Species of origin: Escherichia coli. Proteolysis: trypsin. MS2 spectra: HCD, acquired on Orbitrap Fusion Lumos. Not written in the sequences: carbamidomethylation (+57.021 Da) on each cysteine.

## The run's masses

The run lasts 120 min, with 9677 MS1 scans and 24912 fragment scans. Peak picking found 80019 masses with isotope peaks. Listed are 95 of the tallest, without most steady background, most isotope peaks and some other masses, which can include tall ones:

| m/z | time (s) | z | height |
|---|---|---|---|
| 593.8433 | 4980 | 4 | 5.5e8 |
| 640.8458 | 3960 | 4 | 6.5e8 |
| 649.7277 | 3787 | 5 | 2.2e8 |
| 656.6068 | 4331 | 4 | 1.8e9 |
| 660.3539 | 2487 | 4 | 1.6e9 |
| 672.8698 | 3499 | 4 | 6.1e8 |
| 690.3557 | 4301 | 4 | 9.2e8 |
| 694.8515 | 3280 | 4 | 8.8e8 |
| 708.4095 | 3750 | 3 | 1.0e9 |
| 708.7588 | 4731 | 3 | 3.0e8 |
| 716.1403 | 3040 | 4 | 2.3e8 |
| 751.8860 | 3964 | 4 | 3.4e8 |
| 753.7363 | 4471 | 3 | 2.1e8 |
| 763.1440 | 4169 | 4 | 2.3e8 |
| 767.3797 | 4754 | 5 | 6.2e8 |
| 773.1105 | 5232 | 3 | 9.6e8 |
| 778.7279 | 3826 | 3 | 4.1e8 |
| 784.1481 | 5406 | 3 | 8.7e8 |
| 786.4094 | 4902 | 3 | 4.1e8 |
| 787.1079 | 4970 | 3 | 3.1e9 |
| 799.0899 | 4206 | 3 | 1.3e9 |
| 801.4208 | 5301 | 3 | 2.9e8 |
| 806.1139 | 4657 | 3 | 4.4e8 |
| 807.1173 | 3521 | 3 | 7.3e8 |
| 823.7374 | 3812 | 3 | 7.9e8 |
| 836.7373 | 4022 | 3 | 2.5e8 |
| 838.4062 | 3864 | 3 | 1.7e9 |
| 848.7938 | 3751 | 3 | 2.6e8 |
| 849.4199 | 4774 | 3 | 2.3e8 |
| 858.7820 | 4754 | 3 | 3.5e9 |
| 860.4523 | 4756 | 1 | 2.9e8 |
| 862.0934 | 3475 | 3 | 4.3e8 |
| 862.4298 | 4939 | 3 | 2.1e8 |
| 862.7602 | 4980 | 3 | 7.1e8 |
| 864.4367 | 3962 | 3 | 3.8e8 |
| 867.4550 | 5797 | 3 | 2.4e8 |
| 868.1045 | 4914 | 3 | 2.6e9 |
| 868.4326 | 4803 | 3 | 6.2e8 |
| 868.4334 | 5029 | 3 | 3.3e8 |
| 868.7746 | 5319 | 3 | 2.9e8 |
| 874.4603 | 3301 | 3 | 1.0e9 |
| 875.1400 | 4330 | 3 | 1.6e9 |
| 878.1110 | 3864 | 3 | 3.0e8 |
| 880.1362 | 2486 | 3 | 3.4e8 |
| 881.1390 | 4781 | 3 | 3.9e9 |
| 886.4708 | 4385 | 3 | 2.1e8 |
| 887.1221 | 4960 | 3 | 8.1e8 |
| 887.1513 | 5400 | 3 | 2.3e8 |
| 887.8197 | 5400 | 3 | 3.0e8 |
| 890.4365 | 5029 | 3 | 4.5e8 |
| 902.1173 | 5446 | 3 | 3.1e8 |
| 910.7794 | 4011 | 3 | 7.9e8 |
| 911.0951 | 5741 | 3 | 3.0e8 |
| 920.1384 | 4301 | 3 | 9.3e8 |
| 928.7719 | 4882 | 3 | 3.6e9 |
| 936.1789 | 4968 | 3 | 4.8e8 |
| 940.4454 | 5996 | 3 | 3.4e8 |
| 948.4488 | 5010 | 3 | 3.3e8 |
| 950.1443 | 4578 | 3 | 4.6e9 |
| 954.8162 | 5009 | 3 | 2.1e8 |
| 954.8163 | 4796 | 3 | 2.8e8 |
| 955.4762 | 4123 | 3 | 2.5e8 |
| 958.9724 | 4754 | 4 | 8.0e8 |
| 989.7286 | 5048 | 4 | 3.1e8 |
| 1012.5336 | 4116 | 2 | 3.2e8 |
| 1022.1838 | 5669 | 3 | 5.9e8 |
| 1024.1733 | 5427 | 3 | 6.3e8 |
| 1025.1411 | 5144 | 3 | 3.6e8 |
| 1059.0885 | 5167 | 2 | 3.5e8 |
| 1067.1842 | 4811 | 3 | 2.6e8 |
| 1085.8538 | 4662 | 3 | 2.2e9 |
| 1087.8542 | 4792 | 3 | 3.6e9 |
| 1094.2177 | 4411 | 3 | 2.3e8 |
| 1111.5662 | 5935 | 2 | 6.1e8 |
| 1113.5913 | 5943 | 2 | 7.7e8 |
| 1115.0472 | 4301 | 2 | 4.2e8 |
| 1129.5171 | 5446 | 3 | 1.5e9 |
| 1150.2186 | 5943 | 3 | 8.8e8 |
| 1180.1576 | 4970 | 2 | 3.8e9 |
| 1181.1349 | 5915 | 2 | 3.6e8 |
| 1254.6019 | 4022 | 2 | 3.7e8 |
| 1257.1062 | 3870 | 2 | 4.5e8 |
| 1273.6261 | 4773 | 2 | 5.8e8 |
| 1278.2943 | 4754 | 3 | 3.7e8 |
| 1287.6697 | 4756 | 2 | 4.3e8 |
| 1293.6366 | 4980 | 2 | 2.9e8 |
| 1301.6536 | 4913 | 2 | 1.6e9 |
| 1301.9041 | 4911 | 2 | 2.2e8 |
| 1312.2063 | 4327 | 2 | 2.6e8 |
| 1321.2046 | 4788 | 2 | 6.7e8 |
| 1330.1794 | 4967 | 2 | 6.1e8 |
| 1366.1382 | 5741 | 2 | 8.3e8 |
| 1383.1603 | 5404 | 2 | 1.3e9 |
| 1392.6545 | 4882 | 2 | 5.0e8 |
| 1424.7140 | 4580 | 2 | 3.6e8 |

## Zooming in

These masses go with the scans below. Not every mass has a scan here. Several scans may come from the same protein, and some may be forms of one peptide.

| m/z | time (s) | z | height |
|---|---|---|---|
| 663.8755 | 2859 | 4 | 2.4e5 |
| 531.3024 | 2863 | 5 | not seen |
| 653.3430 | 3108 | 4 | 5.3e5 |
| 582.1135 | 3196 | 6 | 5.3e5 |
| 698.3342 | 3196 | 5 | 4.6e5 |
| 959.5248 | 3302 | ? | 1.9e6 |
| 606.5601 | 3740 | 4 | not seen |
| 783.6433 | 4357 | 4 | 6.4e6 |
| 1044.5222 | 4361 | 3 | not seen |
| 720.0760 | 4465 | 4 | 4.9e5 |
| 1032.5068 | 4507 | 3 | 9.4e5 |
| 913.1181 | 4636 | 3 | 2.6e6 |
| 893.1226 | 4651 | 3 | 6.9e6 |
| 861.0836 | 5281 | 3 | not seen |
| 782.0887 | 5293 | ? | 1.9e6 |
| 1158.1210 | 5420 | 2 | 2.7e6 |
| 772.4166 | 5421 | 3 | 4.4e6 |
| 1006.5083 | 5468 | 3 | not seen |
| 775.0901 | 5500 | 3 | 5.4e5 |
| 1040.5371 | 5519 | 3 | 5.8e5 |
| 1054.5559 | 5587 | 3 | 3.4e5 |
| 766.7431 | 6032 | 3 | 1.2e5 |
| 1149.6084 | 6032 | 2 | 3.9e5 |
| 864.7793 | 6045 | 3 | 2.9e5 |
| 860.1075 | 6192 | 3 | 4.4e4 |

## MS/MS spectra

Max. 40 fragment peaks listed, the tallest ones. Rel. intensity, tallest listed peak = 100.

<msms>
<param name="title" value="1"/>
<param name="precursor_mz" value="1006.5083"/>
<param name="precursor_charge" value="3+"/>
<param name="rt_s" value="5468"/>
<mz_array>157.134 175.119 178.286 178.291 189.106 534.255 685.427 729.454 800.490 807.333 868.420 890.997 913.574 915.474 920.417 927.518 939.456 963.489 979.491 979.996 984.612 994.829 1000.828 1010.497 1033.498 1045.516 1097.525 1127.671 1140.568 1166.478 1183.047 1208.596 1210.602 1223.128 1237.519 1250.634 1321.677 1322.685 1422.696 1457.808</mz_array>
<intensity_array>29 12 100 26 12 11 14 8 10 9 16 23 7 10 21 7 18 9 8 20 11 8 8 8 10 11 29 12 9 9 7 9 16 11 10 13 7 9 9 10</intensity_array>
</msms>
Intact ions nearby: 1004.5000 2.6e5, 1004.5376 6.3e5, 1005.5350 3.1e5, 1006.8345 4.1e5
Interpretation: HAEALIGDSSQVLYIATSQILDDEMAAR
Reliability: 60%
Lower-ranked matches: none found
From: Bifunctional adenosylcobalamin biosynthesis protein CobU (cobU, P0AE77), if the peptide is right
Ion assignments: 920.417 y8; 175.119 y1; 1033.498 y9; 807.333 y7; 1322.685 b13 iso1; 1208.596 b12; 1000.828 precursor-NH3+++; 1321.677 b13

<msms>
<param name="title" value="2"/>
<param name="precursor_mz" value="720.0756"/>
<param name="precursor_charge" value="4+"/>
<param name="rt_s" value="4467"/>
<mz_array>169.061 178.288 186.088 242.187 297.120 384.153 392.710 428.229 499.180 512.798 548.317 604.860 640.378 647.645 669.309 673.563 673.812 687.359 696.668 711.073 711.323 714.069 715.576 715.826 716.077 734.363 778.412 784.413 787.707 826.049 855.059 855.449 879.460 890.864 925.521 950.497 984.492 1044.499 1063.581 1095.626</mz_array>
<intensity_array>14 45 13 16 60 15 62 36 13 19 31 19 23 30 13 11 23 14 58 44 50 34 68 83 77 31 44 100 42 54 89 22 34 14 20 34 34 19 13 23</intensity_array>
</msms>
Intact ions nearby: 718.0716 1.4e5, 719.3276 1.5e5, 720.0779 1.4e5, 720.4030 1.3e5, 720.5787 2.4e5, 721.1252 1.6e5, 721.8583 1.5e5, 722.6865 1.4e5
Interpretation: EGQSDCIFSFHDEDLLEAPFDHIR
Reliability: 90%
Lower-ranked matches: none found
From: HTH domain-truncated transcriptional regulator QseD (qseD, Q8X487) (or a close relative)
Ion assignments: 784.413 y6; 855.059 y21+++; 715.826 precursor-NH3++++; 716.077 precursor-NH3++++ iso1; 715.576 precursor-H2O++++; 392.710 y6++; 297.120 b3-H2O; 696.668 y17+++; 826.049 y20+++; 787.707 y19+++; 428.229 y7++; 984.492 y8; 734.363 y18+++; 647.645 y16+++; 673.812 y22++++ iso1; 855.449 y7; 1044.499 y17++; 384.153 b4-H2O; 687.359 y5; 890.864 b15++; 169.061 b2-H2O; 186.088 int(GQ); 499.180 b5-H2O; 673.563 y22++++

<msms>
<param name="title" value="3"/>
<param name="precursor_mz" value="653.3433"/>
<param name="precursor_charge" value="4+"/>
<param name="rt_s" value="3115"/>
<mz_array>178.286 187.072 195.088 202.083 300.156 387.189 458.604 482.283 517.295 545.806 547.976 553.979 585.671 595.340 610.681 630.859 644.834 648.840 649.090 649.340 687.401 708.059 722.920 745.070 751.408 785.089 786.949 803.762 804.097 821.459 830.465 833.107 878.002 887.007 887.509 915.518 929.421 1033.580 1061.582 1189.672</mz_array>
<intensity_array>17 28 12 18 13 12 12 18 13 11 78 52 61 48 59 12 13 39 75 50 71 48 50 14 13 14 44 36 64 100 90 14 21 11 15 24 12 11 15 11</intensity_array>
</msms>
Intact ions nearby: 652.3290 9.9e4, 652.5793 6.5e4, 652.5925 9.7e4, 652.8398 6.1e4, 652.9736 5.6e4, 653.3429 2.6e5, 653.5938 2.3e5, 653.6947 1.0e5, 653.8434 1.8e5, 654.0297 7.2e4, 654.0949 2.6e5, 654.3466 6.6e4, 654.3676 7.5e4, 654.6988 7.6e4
Interpretation: NSGTEPTIIHYLETPPTRDELVK
Reliability: 60%
Lower-ranked matches: none found
From: Arsenate reductase (arsC, P0AB96), if the peptide is right
Ion assignments: 649.090 precursor-NH3++++; 804.097 y21+++ iso1; 649.340 precursor-NH3++++ iso1; 708.059 y18+++; 648.840 precursor-H2O++++; 803.762 y21+++; 202.083 b2; 1061.582 y18++

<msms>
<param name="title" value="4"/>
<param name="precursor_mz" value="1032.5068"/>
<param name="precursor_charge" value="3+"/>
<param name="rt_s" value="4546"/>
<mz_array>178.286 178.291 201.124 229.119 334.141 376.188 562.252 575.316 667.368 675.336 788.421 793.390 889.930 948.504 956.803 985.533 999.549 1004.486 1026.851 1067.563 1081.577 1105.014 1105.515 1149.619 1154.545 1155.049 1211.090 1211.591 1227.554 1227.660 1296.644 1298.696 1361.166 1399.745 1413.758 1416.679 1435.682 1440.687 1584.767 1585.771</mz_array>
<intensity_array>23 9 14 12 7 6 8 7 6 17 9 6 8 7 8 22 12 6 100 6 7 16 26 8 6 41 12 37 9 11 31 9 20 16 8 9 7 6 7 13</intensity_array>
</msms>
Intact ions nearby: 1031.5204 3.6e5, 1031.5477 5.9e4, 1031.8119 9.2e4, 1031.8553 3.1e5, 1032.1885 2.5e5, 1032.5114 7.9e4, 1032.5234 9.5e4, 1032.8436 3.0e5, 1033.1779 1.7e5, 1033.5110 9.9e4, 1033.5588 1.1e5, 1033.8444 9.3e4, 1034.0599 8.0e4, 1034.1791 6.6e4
Interpretation: DLFEGLLVSDLDGHPAPGVAESWDNKDAK
Reliability: 90%
Lower-ranked matches: none found
From: Periplasmic oligopeptide-binding protein OppA (oppA, P23843)
Ion assignments: 1105.515 y21++ iso1; 675.336 b6; 1105.014 y21++; 201.124 a2; 1585.771 y15 iso1; 229.119 b2; 1211.090 y23++; 1416.679 y13; 788.421 b7; 562.252 b5; 889.930 y17++; 1584.767 y15; 575.316 y5; 334.141 int(FEG); 376.188 b3; 1154.545 y22++

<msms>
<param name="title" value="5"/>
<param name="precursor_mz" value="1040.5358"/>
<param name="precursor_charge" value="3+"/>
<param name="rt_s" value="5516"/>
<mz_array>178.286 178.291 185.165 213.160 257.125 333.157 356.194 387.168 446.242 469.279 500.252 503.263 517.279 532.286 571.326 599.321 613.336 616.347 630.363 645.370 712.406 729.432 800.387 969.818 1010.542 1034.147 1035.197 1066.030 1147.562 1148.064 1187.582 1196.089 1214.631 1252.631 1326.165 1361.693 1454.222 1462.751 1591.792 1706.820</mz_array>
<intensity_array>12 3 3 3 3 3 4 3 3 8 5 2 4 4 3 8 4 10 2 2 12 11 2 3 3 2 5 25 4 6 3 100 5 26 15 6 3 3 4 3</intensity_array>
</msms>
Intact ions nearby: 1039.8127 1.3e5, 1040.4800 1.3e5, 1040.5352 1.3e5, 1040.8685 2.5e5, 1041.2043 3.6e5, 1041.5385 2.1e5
Interpretation: IVANAFLPYPDVLDETFGFHEVIAQTGR
Reliability: 99%
Lower-ranked matches: none found
From: Ribosomal RNA small subunit methyltransferase C (rsmC, Q8X510)
Ion assignments: 1196.089 y21++; 1252.631 y22++; 1066.030 y19++; 1326.165 y23++; 712.406 b7-NH3; 729.432 b7; 616.347 b6; 469.279 b5; 599.321 b6-NH3; 1148.064 y20++ iso1; 1361.693 y12; 1214.631 y11; 532.286 y5; 1147.562 y20++; 356.194 int(VANA); 1591.792 y14; 213.160 b2; 1010.542 y9; 1706.820 y15; 1187.582 y21-NH3++; 1454.222 y26++; 1462.751 y13; 257.125 int(ANA); 333.157 int(NAF); 185.165 a2; 969.818 y26+++; 446.242 int(NAFL); 645.370 y6

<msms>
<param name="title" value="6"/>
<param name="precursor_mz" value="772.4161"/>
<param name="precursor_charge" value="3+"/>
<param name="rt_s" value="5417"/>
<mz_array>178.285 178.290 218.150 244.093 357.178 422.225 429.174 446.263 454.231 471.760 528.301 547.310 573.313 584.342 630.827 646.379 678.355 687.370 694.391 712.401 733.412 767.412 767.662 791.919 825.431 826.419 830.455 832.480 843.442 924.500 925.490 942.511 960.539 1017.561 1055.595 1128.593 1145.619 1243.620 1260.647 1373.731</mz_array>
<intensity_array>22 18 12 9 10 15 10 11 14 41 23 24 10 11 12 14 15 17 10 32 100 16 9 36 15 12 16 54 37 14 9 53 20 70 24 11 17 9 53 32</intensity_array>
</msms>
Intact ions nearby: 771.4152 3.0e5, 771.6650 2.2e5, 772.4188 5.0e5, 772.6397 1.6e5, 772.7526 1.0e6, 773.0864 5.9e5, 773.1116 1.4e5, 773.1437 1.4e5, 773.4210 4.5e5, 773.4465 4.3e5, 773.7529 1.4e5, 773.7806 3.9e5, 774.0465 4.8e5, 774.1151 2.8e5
Interpretation: QQTILQMVIDQGQVSVTDLAK
Reliability: 99%
Lower-ranked matches: none found
From: Uncharacterized HTH-type transcriptional regulator YciT (yciT, P76034)
Ion assignments: 733.412 y7; 1017.561 y10; 832.480 y8; 942.511 b8; 1260.647 y12; 843.442 b7; 1373.731 y13; 712.401 b6; 547.310 y5; 1055.595 b9; 960.539 y9; 687.370 y13++; 1145.619 y11; 825.431 b7-H2O; 924.500 b8-H2O; 646.379 y6; 454.231 b4-NH3; 218.150 y2; 630.827 y12++; 826.419 b7-NH3; 1128.593 y11-NH3; 446.263 y4; 584.342 b5; 429.174 int(DQGQ); 573.313 y11++; 357.178 int(IDQ); 694.391 b6-H2O; 1243.620 y12-NH3; 925.490 b8-NH3; 244.093 int(DQ)

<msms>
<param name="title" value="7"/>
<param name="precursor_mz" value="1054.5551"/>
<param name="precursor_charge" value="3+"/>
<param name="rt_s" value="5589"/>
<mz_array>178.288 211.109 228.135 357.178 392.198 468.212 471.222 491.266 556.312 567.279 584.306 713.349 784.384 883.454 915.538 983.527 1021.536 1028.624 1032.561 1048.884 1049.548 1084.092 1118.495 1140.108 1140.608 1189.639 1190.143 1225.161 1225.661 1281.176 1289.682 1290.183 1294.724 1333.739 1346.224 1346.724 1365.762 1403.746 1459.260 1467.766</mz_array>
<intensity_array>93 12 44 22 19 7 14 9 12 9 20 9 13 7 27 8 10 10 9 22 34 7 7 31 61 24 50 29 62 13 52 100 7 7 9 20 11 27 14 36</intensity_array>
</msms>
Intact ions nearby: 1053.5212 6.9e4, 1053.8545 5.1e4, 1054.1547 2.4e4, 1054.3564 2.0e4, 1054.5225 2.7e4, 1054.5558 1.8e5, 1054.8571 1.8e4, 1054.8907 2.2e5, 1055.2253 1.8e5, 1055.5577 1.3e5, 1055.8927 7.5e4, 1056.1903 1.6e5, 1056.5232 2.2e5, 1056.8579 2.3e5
Interpretation: VQENIEAVNTVLEEIDAHEIPTLLVMNK
Reliability: 99%
Lower-ranked matches: none found
From: GTPase HflX (hflX, P25519)
Ion assignments: 1290.183 y23++ iso1; 1225.661 y22++ iso1; 1140.608 y20++ iso1; 1289.682 y23++; 1190.143 y21++ iso1; 228.135 b2; 1467.766 y26++; 1140.108 y20++; 1225.161 y22++; 915.538 y8; 1189.639 y21++; 357.178 b3; 1048.884 precursor-NH3+++; 584.306 b5; 1346.724 y24++ iso1; 392.198 y3; 1459.260 y26-NH3++; 471.222 b4; 784.384 b7; 1281.176 y23-NH3++; 556.312 a5; 211.109 b2-NH3; 1365.762 y12; 1028.624 y9; 1021.536 y27+++; 1346.224 y24++; 491.266 y4; 1032.561 y18++; 567.279 b5-NH3; 713.349 b6; 1294.724 y11; 883.454 b8

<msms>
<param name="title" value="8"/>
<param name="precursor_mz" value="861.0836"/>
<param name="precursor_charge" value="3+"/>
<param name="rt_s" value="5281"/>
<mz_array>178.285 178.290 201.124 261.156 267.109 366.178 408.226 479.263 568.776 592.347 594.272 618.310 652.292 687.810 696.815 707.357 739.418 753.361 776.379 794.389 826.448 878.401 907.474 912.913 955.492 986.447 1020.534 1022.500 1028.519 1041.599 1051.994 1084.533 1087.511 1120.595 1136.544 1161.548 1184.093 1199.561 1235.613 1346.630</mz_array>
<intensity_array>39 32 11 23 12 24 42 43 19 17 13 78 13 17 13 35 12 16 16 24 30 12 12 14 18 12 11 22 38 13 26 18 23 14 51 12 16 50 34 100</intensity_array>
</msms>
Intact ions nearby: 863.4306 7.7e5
Interpretation: HEVPMLSLDNVFDEESFLAFNK
Reliability: 99%
Lower-ranked matches: none found
From: DNA ligase (ligA, P15042)
Ion assignments: 1346.630 y11; 618.310 b11++; 1136.544 b10; 1199.561 y10; 479.263 y4; 408.226 y3; 707.357 b6; 1235.613 b11; 826.448 y7; 1051.994 b18++; 794.389 b7; 366.178 b3; 261.156 y2; 1087.511 b19++; 1022.500 b9; 568.776 b10++; 1084.533 y9; 955.492 y8; 592.347 y5; 776.379 b7-H2O; 912.913 b16-H2O++; 594.272 b5; 267.109 b2; 986.447 b17-H2O++; 739.418 y6; 878.401 b15++; 907.474 b8; 201.124 int(LS)

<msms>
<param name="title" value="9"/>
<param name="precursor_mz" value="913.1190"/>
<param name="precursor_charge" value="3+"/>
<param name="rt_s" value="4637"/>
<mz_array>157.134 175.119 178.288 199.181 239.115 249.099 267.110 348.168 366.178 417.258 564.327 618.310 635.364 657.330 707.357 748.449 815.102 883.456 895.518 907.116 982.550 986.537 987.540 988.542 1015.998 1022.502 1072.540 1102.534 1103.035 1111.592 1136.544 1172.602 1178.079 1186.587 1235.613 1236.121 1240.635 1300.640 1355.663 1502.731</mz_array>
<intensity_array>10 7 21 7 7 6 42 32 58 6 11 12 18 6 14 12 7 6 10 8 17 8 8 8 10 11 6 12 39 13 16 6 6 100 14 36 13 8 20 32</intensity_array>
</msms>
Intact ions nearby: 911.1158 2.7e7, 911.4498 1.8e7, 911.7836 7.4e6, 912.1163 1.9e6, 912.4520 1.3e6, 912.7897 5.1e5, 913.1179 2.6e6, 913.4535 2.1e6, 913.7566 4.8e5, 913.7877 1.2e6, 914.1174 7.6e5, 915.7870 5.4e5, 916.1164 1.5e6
Compared with scan 8, the neutral mass is about 156.11 Da heavier. Shared peaks include scan 8's b2, b3, b6, b9, b10, b11 and b11++. Shifted by that mass: that scan's y2 to 417.258 (y3 here), y3 to 564.327 (y4 here), y4 to 635.364 (y5 here), y5 to 748.449 (y6 here), y6 to 895.518 (y7 here).
Interpretation: HEVPMLSLDNVFDEESFLAFNKR
Reliability: 99%
Lower-ranked matches: none found
From: DNA ligase (ligA, P15042)
Ion assignments: 1186.587 y20++; 366.178 b3; 267.110 b2; 1236.121 y21++; 1502.731 y12; 348.168 b3-H2O; 1355.663 y11; 635.364 y5; 982.550 y8; 1136.544 b10; 707.357 b6; 1235.613 b11; 1240.635 y10; 1111.592 y9; 618.310 b11++; 748.449 y6; 564.327 y4; 1022.502 b9; 895.518 y7; 1015.998 y17++; 907.116 precursor-H2O+++; 1300.640 y22++; 175.119 y1; 239.115 a2; 1178.079 y20-NH3++; 1072.540 y18++; 417.258 y3; 249.099 b2-H2O; 657.330 int(PMLSLD)

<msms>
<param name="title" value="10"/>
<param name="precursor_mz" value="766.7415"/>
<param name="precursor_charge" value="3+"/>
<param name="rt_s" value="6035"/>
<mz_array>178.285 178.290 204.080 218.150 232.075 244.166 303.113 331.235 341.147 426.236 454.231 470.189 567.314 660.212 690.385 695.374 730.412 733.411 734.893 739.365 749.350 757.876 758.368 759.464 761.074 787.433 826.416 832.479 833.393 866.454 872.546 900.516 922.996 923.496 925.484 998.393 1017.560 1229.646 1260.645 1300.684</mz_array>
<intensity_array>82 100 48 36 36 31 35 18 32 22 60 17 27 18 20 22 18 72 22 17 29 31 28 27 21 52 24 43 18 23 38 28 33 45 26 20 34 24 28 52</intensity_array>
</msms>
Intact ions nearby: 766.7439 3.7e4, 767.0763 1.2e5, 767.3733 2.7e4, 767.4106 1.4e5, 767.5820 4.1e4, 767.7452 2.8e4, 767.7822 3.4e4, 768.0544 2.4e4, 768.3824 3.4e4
Against scan 6, the neutral mass is about 17.02 Da lighter. The peaks in common include that scan's y2, y7, y8, y10 and y12. Moved by the same mass: scan 6's b5 to 567.314, b6 to 695.374, b7 to 826.416, b8 to 925.484.
Interpretation: [Gln->pyro-Glu]-QQTILQMVIDQGQVSVTDLAK
Reliability: 99%
Lower-ranked matches: none found
From: Uncharacterized HTH-type transcriptional regulator YciT (yciT, P76034)
Ion assignments: 733.411 y7; 454.231 b4; 923.496 y17++ iso1; 832.479 y8; 218.150 y2; 1017.560 y10; 922.996 y17++; 341.147 b3; 1260.645 y12; 567.314 b5; 925.484 b8; 826.416 b7; 866.454 y16++; 426.236 a4; 695.374 b6; 331.235 y3

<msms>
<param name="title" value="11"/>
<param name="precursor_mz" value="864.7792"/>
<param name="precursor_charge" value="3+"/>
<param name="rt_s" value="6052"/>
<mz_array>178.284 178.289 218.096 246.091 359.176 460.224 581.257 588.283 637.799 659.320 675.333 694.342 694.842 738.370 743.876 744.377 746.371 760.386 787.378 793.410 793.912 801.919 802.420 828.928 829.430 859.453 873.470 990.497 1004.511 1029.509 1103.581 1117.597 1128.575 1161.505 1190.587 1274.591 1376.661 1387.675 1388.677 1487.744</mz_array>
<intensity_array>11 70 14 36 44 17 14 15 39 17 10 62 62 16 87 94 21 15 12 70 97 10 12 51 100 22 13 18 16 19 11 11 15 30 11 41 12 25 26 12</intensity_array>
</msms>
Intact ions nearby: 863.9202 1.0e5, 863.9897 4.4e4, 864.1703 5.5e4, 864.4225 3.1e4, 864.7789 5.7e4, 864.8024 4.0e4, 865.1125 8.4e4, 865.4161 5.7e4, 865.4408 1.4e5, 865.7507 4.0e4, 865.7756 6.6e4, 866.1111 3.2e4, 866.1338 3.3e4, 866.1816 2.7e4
Interpretation: unidentified

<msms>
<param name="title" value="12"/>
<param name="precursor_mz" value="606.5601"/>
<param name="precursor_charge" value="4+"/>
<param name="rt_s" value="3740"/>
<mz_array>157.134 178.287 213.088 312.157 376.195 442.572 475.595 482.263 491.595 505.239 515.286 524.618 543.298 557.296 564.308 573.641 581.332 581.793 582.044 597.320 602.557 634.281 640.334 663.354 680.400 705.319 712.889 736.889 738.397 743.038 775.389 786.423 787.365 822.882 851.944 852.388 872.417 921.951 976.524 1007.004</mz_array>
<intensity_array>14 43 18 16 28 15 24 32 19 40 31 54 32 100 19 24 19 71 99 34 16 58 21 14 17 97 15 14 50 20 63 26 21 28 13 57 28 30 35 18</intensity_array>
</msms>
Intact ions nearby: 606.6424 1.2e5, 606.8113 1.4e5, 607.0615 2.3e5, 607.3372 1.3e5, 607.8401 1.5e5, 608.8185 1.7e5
Interpretation: VPDVGIVVASHVHNFFAEESNR
Reliability: 99%
Lower-ranked matches: none found
From: DNA ligase (ligA, P15042)
Ion assignments: 582.044 y21++++ iso1; 705.319 y6; 581.793 y21++++; 775.389 y21+++; 634.281 y5; 852.388 y7; 524.618 b15+++; 505.239 y4; 597.320 b17+++; 482.263 int(PDVGI); 921.951 y16++; 376.195 y3; 872.417 y15++; 822.882 y14++; 786.423 b15++; 573.641 b16+++; 475.595 b14+++; 787.365 y13++; 640.334 b18+++; 743.038 y20+++; 581.332 b6; 213.088 int(PD); 1007.004 y18++; 680.400 b7; 312.157 b3; 712.889 b14++

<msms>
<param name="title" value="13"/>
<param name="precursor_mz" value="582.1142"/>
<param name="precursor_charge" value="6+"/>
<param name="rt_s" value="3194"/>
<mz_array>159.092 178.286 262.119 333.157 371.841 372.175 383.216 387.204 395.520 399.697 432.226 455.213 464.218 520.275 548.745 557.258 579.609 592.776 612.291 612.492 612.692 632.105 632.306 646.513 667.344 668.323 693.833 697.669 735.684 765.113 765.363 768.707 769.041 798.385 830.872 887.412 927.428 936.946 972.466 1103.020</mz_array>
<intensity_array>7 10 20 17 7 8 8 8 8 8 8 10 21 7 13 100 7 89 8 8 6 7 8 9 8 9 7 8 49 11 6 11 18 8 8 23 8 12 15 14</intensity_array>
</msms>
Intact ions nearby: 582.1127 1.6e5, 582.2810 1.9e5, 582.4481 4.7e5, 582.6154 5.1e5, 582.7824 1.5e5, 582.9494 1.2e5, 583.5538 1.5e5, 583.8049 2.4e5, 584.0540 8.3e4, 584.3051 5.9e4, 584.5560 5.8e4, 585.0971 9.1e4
Interpretation: FNAVLCNPPFHQQHALTDNVAWEMFHHAR
Reliability: 90%
Lower-ranked matches: none found
From: Ribosomal RNA large subunit methyltransferase G (rlmG, P42596)
Ion assignments: 557.258 y8++; 592.776 y9++; 735.684 b19+++; 464.218 y7++; 262.119 b2; 769.041 b20+++ iso1; 333.157 b3; 1103.020 b19++; 548.745 y8-NH3++; 768.707 b20+++; 455.213 y7-H2O++; 383.216 y3; 798.385 y6; 372.175 y8+++ iso1; 395.520 y9+++; 927.428 y7; 667.344 y5; 432.226 b4; 399.697 y6++; 697.669 b18+++; 520.275 y4; 371.841 y8+++; 159.092 imm. W

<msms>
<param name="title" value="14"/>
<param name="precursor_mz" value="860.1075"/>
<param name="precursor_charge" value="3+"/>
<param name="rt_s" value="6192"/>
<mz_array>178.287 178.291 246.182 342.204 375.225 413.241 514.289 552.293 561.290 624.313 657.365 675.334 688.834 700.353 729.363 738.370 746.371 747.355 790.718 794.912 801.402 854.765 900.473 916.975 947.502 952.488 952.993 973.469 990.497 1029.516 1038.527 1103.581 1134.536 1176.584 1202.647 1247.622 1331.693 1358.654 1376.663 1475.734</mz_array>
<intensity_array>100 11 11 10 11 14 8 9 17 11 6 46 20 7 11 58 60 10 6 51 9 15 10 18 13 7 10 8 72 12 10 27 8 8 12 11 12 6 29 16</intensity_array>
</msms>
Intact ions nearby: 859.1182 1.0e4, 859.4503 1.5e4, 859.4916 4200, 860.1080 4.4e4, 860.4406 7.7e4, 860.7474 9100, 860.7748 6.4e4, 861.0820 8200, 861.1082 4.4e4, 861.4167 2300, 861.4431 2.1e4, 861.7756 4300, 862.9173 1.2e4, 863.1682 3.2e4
Interpretation: LDIATGETVEFAEVLMIANGEEVK
Reliability: 99%
Lower-ranked matches: none found
From: Large ribosomal subunit protein bL21 (rplU, P0AG49)
Ion assignments: 990.497 y9; 746.371 y7; 675.334 y6; 1376.663 b13; 1103.581 y10; 561.290 y5; 1475.734 b14; 413.241 b4; 1029.516 b10; 1331.693 y12; 1202.647 y11; 246.182 y2; 1247.622 b12; 375.225 y3; 342.204 b3; 900.473 b9; 801.402 b8; 552.293 y10++; 973.469 y9-NH3; 1176.584 b11; 514.289 b5; 700.353 b7; 1358.654 b13-H2O

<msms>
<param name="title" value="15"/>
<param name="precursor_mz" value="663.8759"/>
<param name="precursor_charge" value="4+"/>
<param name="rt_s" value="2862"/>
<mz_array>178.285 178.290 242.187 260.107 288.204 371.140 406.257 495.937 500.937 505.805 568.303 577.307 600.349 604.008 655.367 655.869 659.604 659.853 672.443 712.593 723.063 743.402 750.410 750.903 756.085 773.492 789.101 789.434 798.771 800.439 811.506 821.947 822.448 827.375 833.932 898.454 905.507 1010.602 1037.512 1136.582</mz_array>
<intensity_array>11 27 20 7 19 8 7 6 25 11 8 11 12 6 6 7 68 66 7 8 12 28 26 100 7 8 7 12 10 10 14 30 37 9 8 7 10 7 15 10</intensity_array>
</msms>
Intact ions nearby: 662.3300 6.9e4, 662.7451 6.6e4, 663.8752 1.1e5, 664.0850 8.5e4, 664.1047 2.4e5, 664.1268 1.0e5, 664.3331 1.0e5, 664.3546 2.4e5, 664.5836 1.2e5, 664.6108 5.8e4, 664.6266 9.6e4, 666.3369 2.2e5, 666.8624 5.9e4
Interpretation: KQGNKVELLPENSEFKPIVVDLR
Reliability: 60%
Lower-ranked matches: none found
From: LexA repressor (lexA, P0A7C4), if the peptide is right
Ion assignments: 822.448 y14++ iso1; 821.947 y14++; 288.204 y2; 811.506 y7; 789.434 b21+++ iso1; 505.805 b9++; 1010.602 b9; 789.101 b21+++; 406.257 y7++

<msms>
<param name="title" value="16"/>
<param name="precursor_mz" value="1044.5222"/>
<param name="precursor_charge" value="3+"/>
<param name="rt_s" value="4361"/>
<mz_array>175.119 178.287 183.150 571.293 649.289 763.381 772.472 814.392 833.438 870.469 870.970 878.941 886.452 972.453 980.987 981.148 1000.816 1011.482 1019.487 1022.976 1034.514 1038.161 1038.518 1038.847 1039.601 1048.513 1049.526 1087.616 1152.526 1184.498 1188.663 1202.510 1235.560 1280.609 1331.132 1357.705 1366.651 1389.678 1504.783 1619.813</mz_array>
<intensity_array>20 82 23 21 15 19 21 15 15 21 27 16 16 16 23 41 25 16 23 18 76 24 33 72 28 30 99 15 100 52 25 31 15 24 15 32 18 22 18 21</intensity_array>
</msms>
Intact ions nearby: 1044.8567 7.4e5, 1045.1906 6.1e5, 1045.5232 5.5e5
Interpretation: GRFDMIISNPPFHDGMQTSLDAAQTLIR
Reliability: 90%
Lower-ranked matches: none found
From: Ribosomal RNA small subunit methyltransferase C (rsmC, Q8X510)
Ion assignments: 1049.526 y19++; 1034.514 b9; 1038.847 precursor-NH3+++; 1038.518 precursor-H2O+++; 1188.663 y11; 1619.813 y15; 870.469 y8-NH3; 772.472 y7; 175.119 y1; 1022.976 b18++; 1504.783 y14; 878.941 y16++; 972.453 b17++; 833.438 b7; 814.392 b14++; 1087.616 y10

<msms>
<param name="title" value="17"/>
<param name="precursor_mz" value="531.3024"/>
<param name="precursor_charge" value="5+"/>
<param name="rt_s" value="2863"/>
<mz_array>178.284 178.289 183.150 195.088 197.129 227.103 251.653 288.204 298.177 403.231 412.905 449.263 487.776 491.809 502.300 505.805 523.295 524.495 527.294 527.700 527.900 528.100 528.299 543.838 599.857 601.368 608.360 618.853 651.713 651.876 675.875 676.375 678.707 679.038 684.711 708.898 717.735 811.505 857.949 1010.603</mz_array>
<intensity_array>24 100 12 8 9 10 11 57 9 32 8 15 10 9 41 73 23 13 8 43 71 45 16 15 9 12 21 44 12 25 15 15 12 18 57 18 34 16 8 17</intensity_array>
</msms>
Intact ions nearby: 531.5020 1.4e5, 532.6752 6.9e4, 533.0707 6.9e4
Interpretation: KQGNKVELLPENSEFKPIVVDLR
Reliability: 99%
Lower-ranked matches: none found
From: LexA repressor (lexA, P0A7C4)
Ion assignments: 505.805 b9++; 527.900 precursor-NH3^5; 288.204 y2; 684.711 b18+++; 528.100 precursor-NH3^5 iso1; 618.853 b11++; 527.700 precursor-H2O^5; 502.300 y4; 717.735 b19+++; 403.231 y3; 651.876 y11++; 608.360 y10++; 708.898 y12++; 1010.603 b9; 811.505 y7; 528.299 precursor-NH3^5 iso2; 676.375 b12++ iso1; 675.875 b12++; 543.838 y9++; 449.263 b8++; 601.368 y5; 251.653 y4++; 227.103 int(PE); 412.905 b11+++

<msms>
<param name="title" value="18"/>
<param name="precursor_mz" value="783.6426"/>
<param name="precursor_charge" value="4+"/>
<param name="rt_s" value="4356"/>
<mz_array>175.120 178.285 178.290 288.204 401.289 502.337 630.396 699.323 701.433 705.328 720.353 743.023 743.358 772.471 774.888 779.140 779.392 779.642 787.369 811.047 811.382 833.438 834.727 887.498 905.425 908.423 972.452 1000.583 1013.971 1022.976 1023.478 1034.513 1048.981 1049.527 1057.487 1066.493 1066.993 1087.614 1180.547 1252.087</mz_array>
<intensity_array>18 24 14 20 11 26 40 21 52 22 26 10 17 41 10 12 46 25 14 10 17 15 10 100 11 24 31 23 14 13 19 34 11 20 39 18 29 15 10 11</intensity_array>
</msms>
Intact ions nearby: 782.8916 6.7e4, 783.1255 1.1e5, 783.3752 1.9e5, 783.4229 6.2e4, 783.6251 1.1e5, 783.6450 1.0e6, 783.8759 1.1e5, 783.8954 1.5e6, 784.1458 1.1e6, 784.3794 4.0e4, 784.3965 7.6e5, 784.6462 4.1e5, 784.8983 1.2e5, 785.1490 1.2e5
Same neutral mass as scan 16, at another charge and at about the same time. Recurring here: that scan's b7, b9, b17++, b18++, y1, y7, y10 and y19++.
Interpretation: GRFDMIISNPPFHDGMQTSLDAAQTLIR
Reliability: 99%
Lower-ranked matches: none found
From: Ribosomal RNA small subunit methyltransferase C (rsmC, Q8X510)
Ion assignments: 887.498 y8; 701.433 y6; 779.392 precursor-NH3++++; 772.471 y7; 630.396 y5; 1057.487 b19-H2O++; 1034.513 b9; 972.452 b17++; 1066.993 b19++ iso1; 502.337 y4; 720.353 b6; 779.642 precursor-NH3++++ iso1; 908.423 b16++; 1000.583 y9; 1049.527 y19++; 288.204 y2; 1023.478 b18++ iso1; 175.120 y1; 1066.493 b19++; 811.382 b22+++ iso1; 833.438 b7; 1087.614 y10; 787.369 b21+++; 1013.971 b18-H2O++; 1022.976 b18++; 779.140 precursor-H2O++++; 401.289 y3; 1180.547 b21++; 811.047 b22+++; 834.727 b23+++

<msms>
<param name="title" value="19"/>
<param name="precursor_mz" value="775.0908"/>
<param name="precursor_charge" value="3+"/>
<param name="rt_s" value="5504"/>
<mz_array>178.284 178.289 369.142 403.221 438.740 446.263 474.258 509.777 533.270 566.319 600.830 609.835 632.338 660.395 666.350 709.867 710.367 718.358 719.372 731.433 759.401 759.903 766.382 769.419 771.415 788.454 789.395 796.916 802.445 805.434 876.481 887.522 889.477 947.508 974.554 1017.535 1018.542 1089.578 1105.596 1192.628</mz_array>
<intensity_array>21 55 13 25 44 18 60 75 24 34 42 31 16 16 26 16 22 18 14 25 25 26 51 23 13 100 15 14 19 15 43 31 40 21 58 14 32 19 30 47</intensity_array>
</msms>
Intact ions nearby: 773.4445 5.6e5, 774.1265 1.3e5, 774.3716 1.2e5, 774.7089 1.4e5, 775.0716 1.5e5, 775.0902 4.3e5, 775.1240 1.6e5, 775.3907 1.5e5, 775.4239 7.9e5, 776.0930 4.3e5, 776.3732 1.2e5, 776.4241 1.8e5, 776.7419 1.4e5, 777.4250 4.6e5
Interpretation: HNIANALAAAALSMSVGATLDAIK
Reliability: 99%
Lower-ranked matches: none found
From: UDP-N-acetylmuramoyl-tripeptide--D-alanyl-D-alanine ligase (murF, P11880)
Ion assignments: 788.454 y8; 509.777 b11++; 474.258 b10++; 974.554 y10; 1192.628 y12; 438.740 b9++; 600.830 b13-H2O++; 566.319 b12++; 1018.542 b11; 887.522 y9; 609.835 b13++; 1105.596 y11; 759.903 b16-H2O++ iso1; 666.350 b14-H2O++; 759.401 b16-H2O++; 731.433 y7; 403.221 b8++; 769.419 precursor-NH3+++; 710.367 b15-H2O++ iso1; 947.508 b10; 446.263 y4; 709.867 b15-H2O++; 660.395 y6; 805.434 b8; 796.916 b17++

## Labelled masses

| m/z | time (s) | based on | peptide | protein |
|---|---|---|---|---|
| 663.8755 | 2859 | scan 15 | KQGNKVELLPENSEFKPIVVDLR (uncertain) | lexA, if the peptide is right |
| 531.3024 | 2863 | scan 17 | KQGNKVELLPENSEFKPIVVDLR | lexA |
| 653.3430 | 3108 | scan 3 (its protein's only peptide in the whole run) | NSGTEPTIIHYLETPPTRDELVK (uncertain) | arsC, if the peptide is right (rests on one peptide) |
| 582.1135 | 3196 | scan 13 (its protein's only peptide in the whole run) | FNAVLCNPPFHQQHALTDNVAWEMFHHAR | rlmG (rests on one peptide) |
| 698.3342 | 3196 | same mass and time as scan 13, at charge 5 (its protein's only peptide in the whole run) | FNAVLCNPPFHQQHALTDNVAWEMFHHAR | rlmG (rests on one peptide) |
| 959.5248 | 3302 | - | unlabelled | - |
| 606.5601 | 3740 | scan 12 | VPDVGIVVASHVHNFFAEESNR | ligA |
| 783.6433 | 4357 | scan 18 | GRFDMIISNPPFHDGMQTSLDAAQTLIR | rsmC |
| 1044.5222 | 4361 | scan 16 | GRFDMIISNPPFHDGMQTSLDAAQTLIR | rsmC |
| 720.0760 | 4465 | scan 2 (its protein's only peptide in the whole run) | EGQSDCIFSFHDEDLLEAPFDHIR | qseD (or a close relative) (rests on one peptide) |
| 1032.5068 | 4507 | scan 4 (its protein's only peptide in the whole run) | DLFEGLLVSDLDGHPAPGVAESWDNKDAK | oppA (rests on one peptide) |
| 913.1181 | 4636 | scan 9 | HEVPMLSLDNVFDEESFLAFNKR | ligA |
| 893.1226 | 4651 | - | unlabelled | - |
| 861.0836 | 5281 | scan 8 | HEVPMLSLDNVFDEESFLAFNK | ligA |
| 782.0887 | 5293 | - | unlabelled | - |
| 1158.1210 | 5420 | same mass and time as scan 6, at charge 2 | QQTILQMVIDQGQVSVTDLAK | yciT |
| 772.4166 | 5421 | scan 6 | QQTILQMVIDQGQVSVTDLAK | yciT |
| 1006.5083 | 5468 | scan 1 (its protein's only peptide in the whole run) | HAEALIGDSSQVLYIATSQILDDEMAAR (uncertain) | cobU, if the peptide is right (rests on one peptide) |
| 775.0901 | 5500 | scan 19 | HNIANALAAAALSMSVGATLDAIK | murF |
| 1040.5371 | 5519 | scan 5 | IVANAFLPYPDVLDETFGFHEVIAQTGR | rsmC |
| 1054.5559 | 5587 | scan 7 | VQENIEAVNTVLEEIDAHEIPTLLVMNK | hflX |
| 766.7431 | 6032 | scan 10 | [Gln->pyro-Glu]-QQTILQMVIDQGQVSVTDLAK | yciT |
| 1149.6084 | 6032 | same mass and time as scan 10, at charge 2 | [Gln->pyro-Glu]-QQTILQMVIDQGQVSVTDLAK | yciT |
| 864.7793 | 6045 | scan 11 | unlabelled | - |
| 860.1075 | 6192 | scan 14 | LDIATGETVEFAEVLMIANGEEVK | rplU |

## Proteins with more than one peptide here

- Scans 5, 16 and 18: 2 peptides of Ribosomal RNA small subunit methyltransferase C (rsmC, Q8X510). These scans cover residues 260-287 and 301-328 of its 343 residues.
- Scans 8, 9 and 12: 3 peptides of DNA ligase (ligA, P15042). These scans cover residues 75-97 and 549-570 of its 671 residues.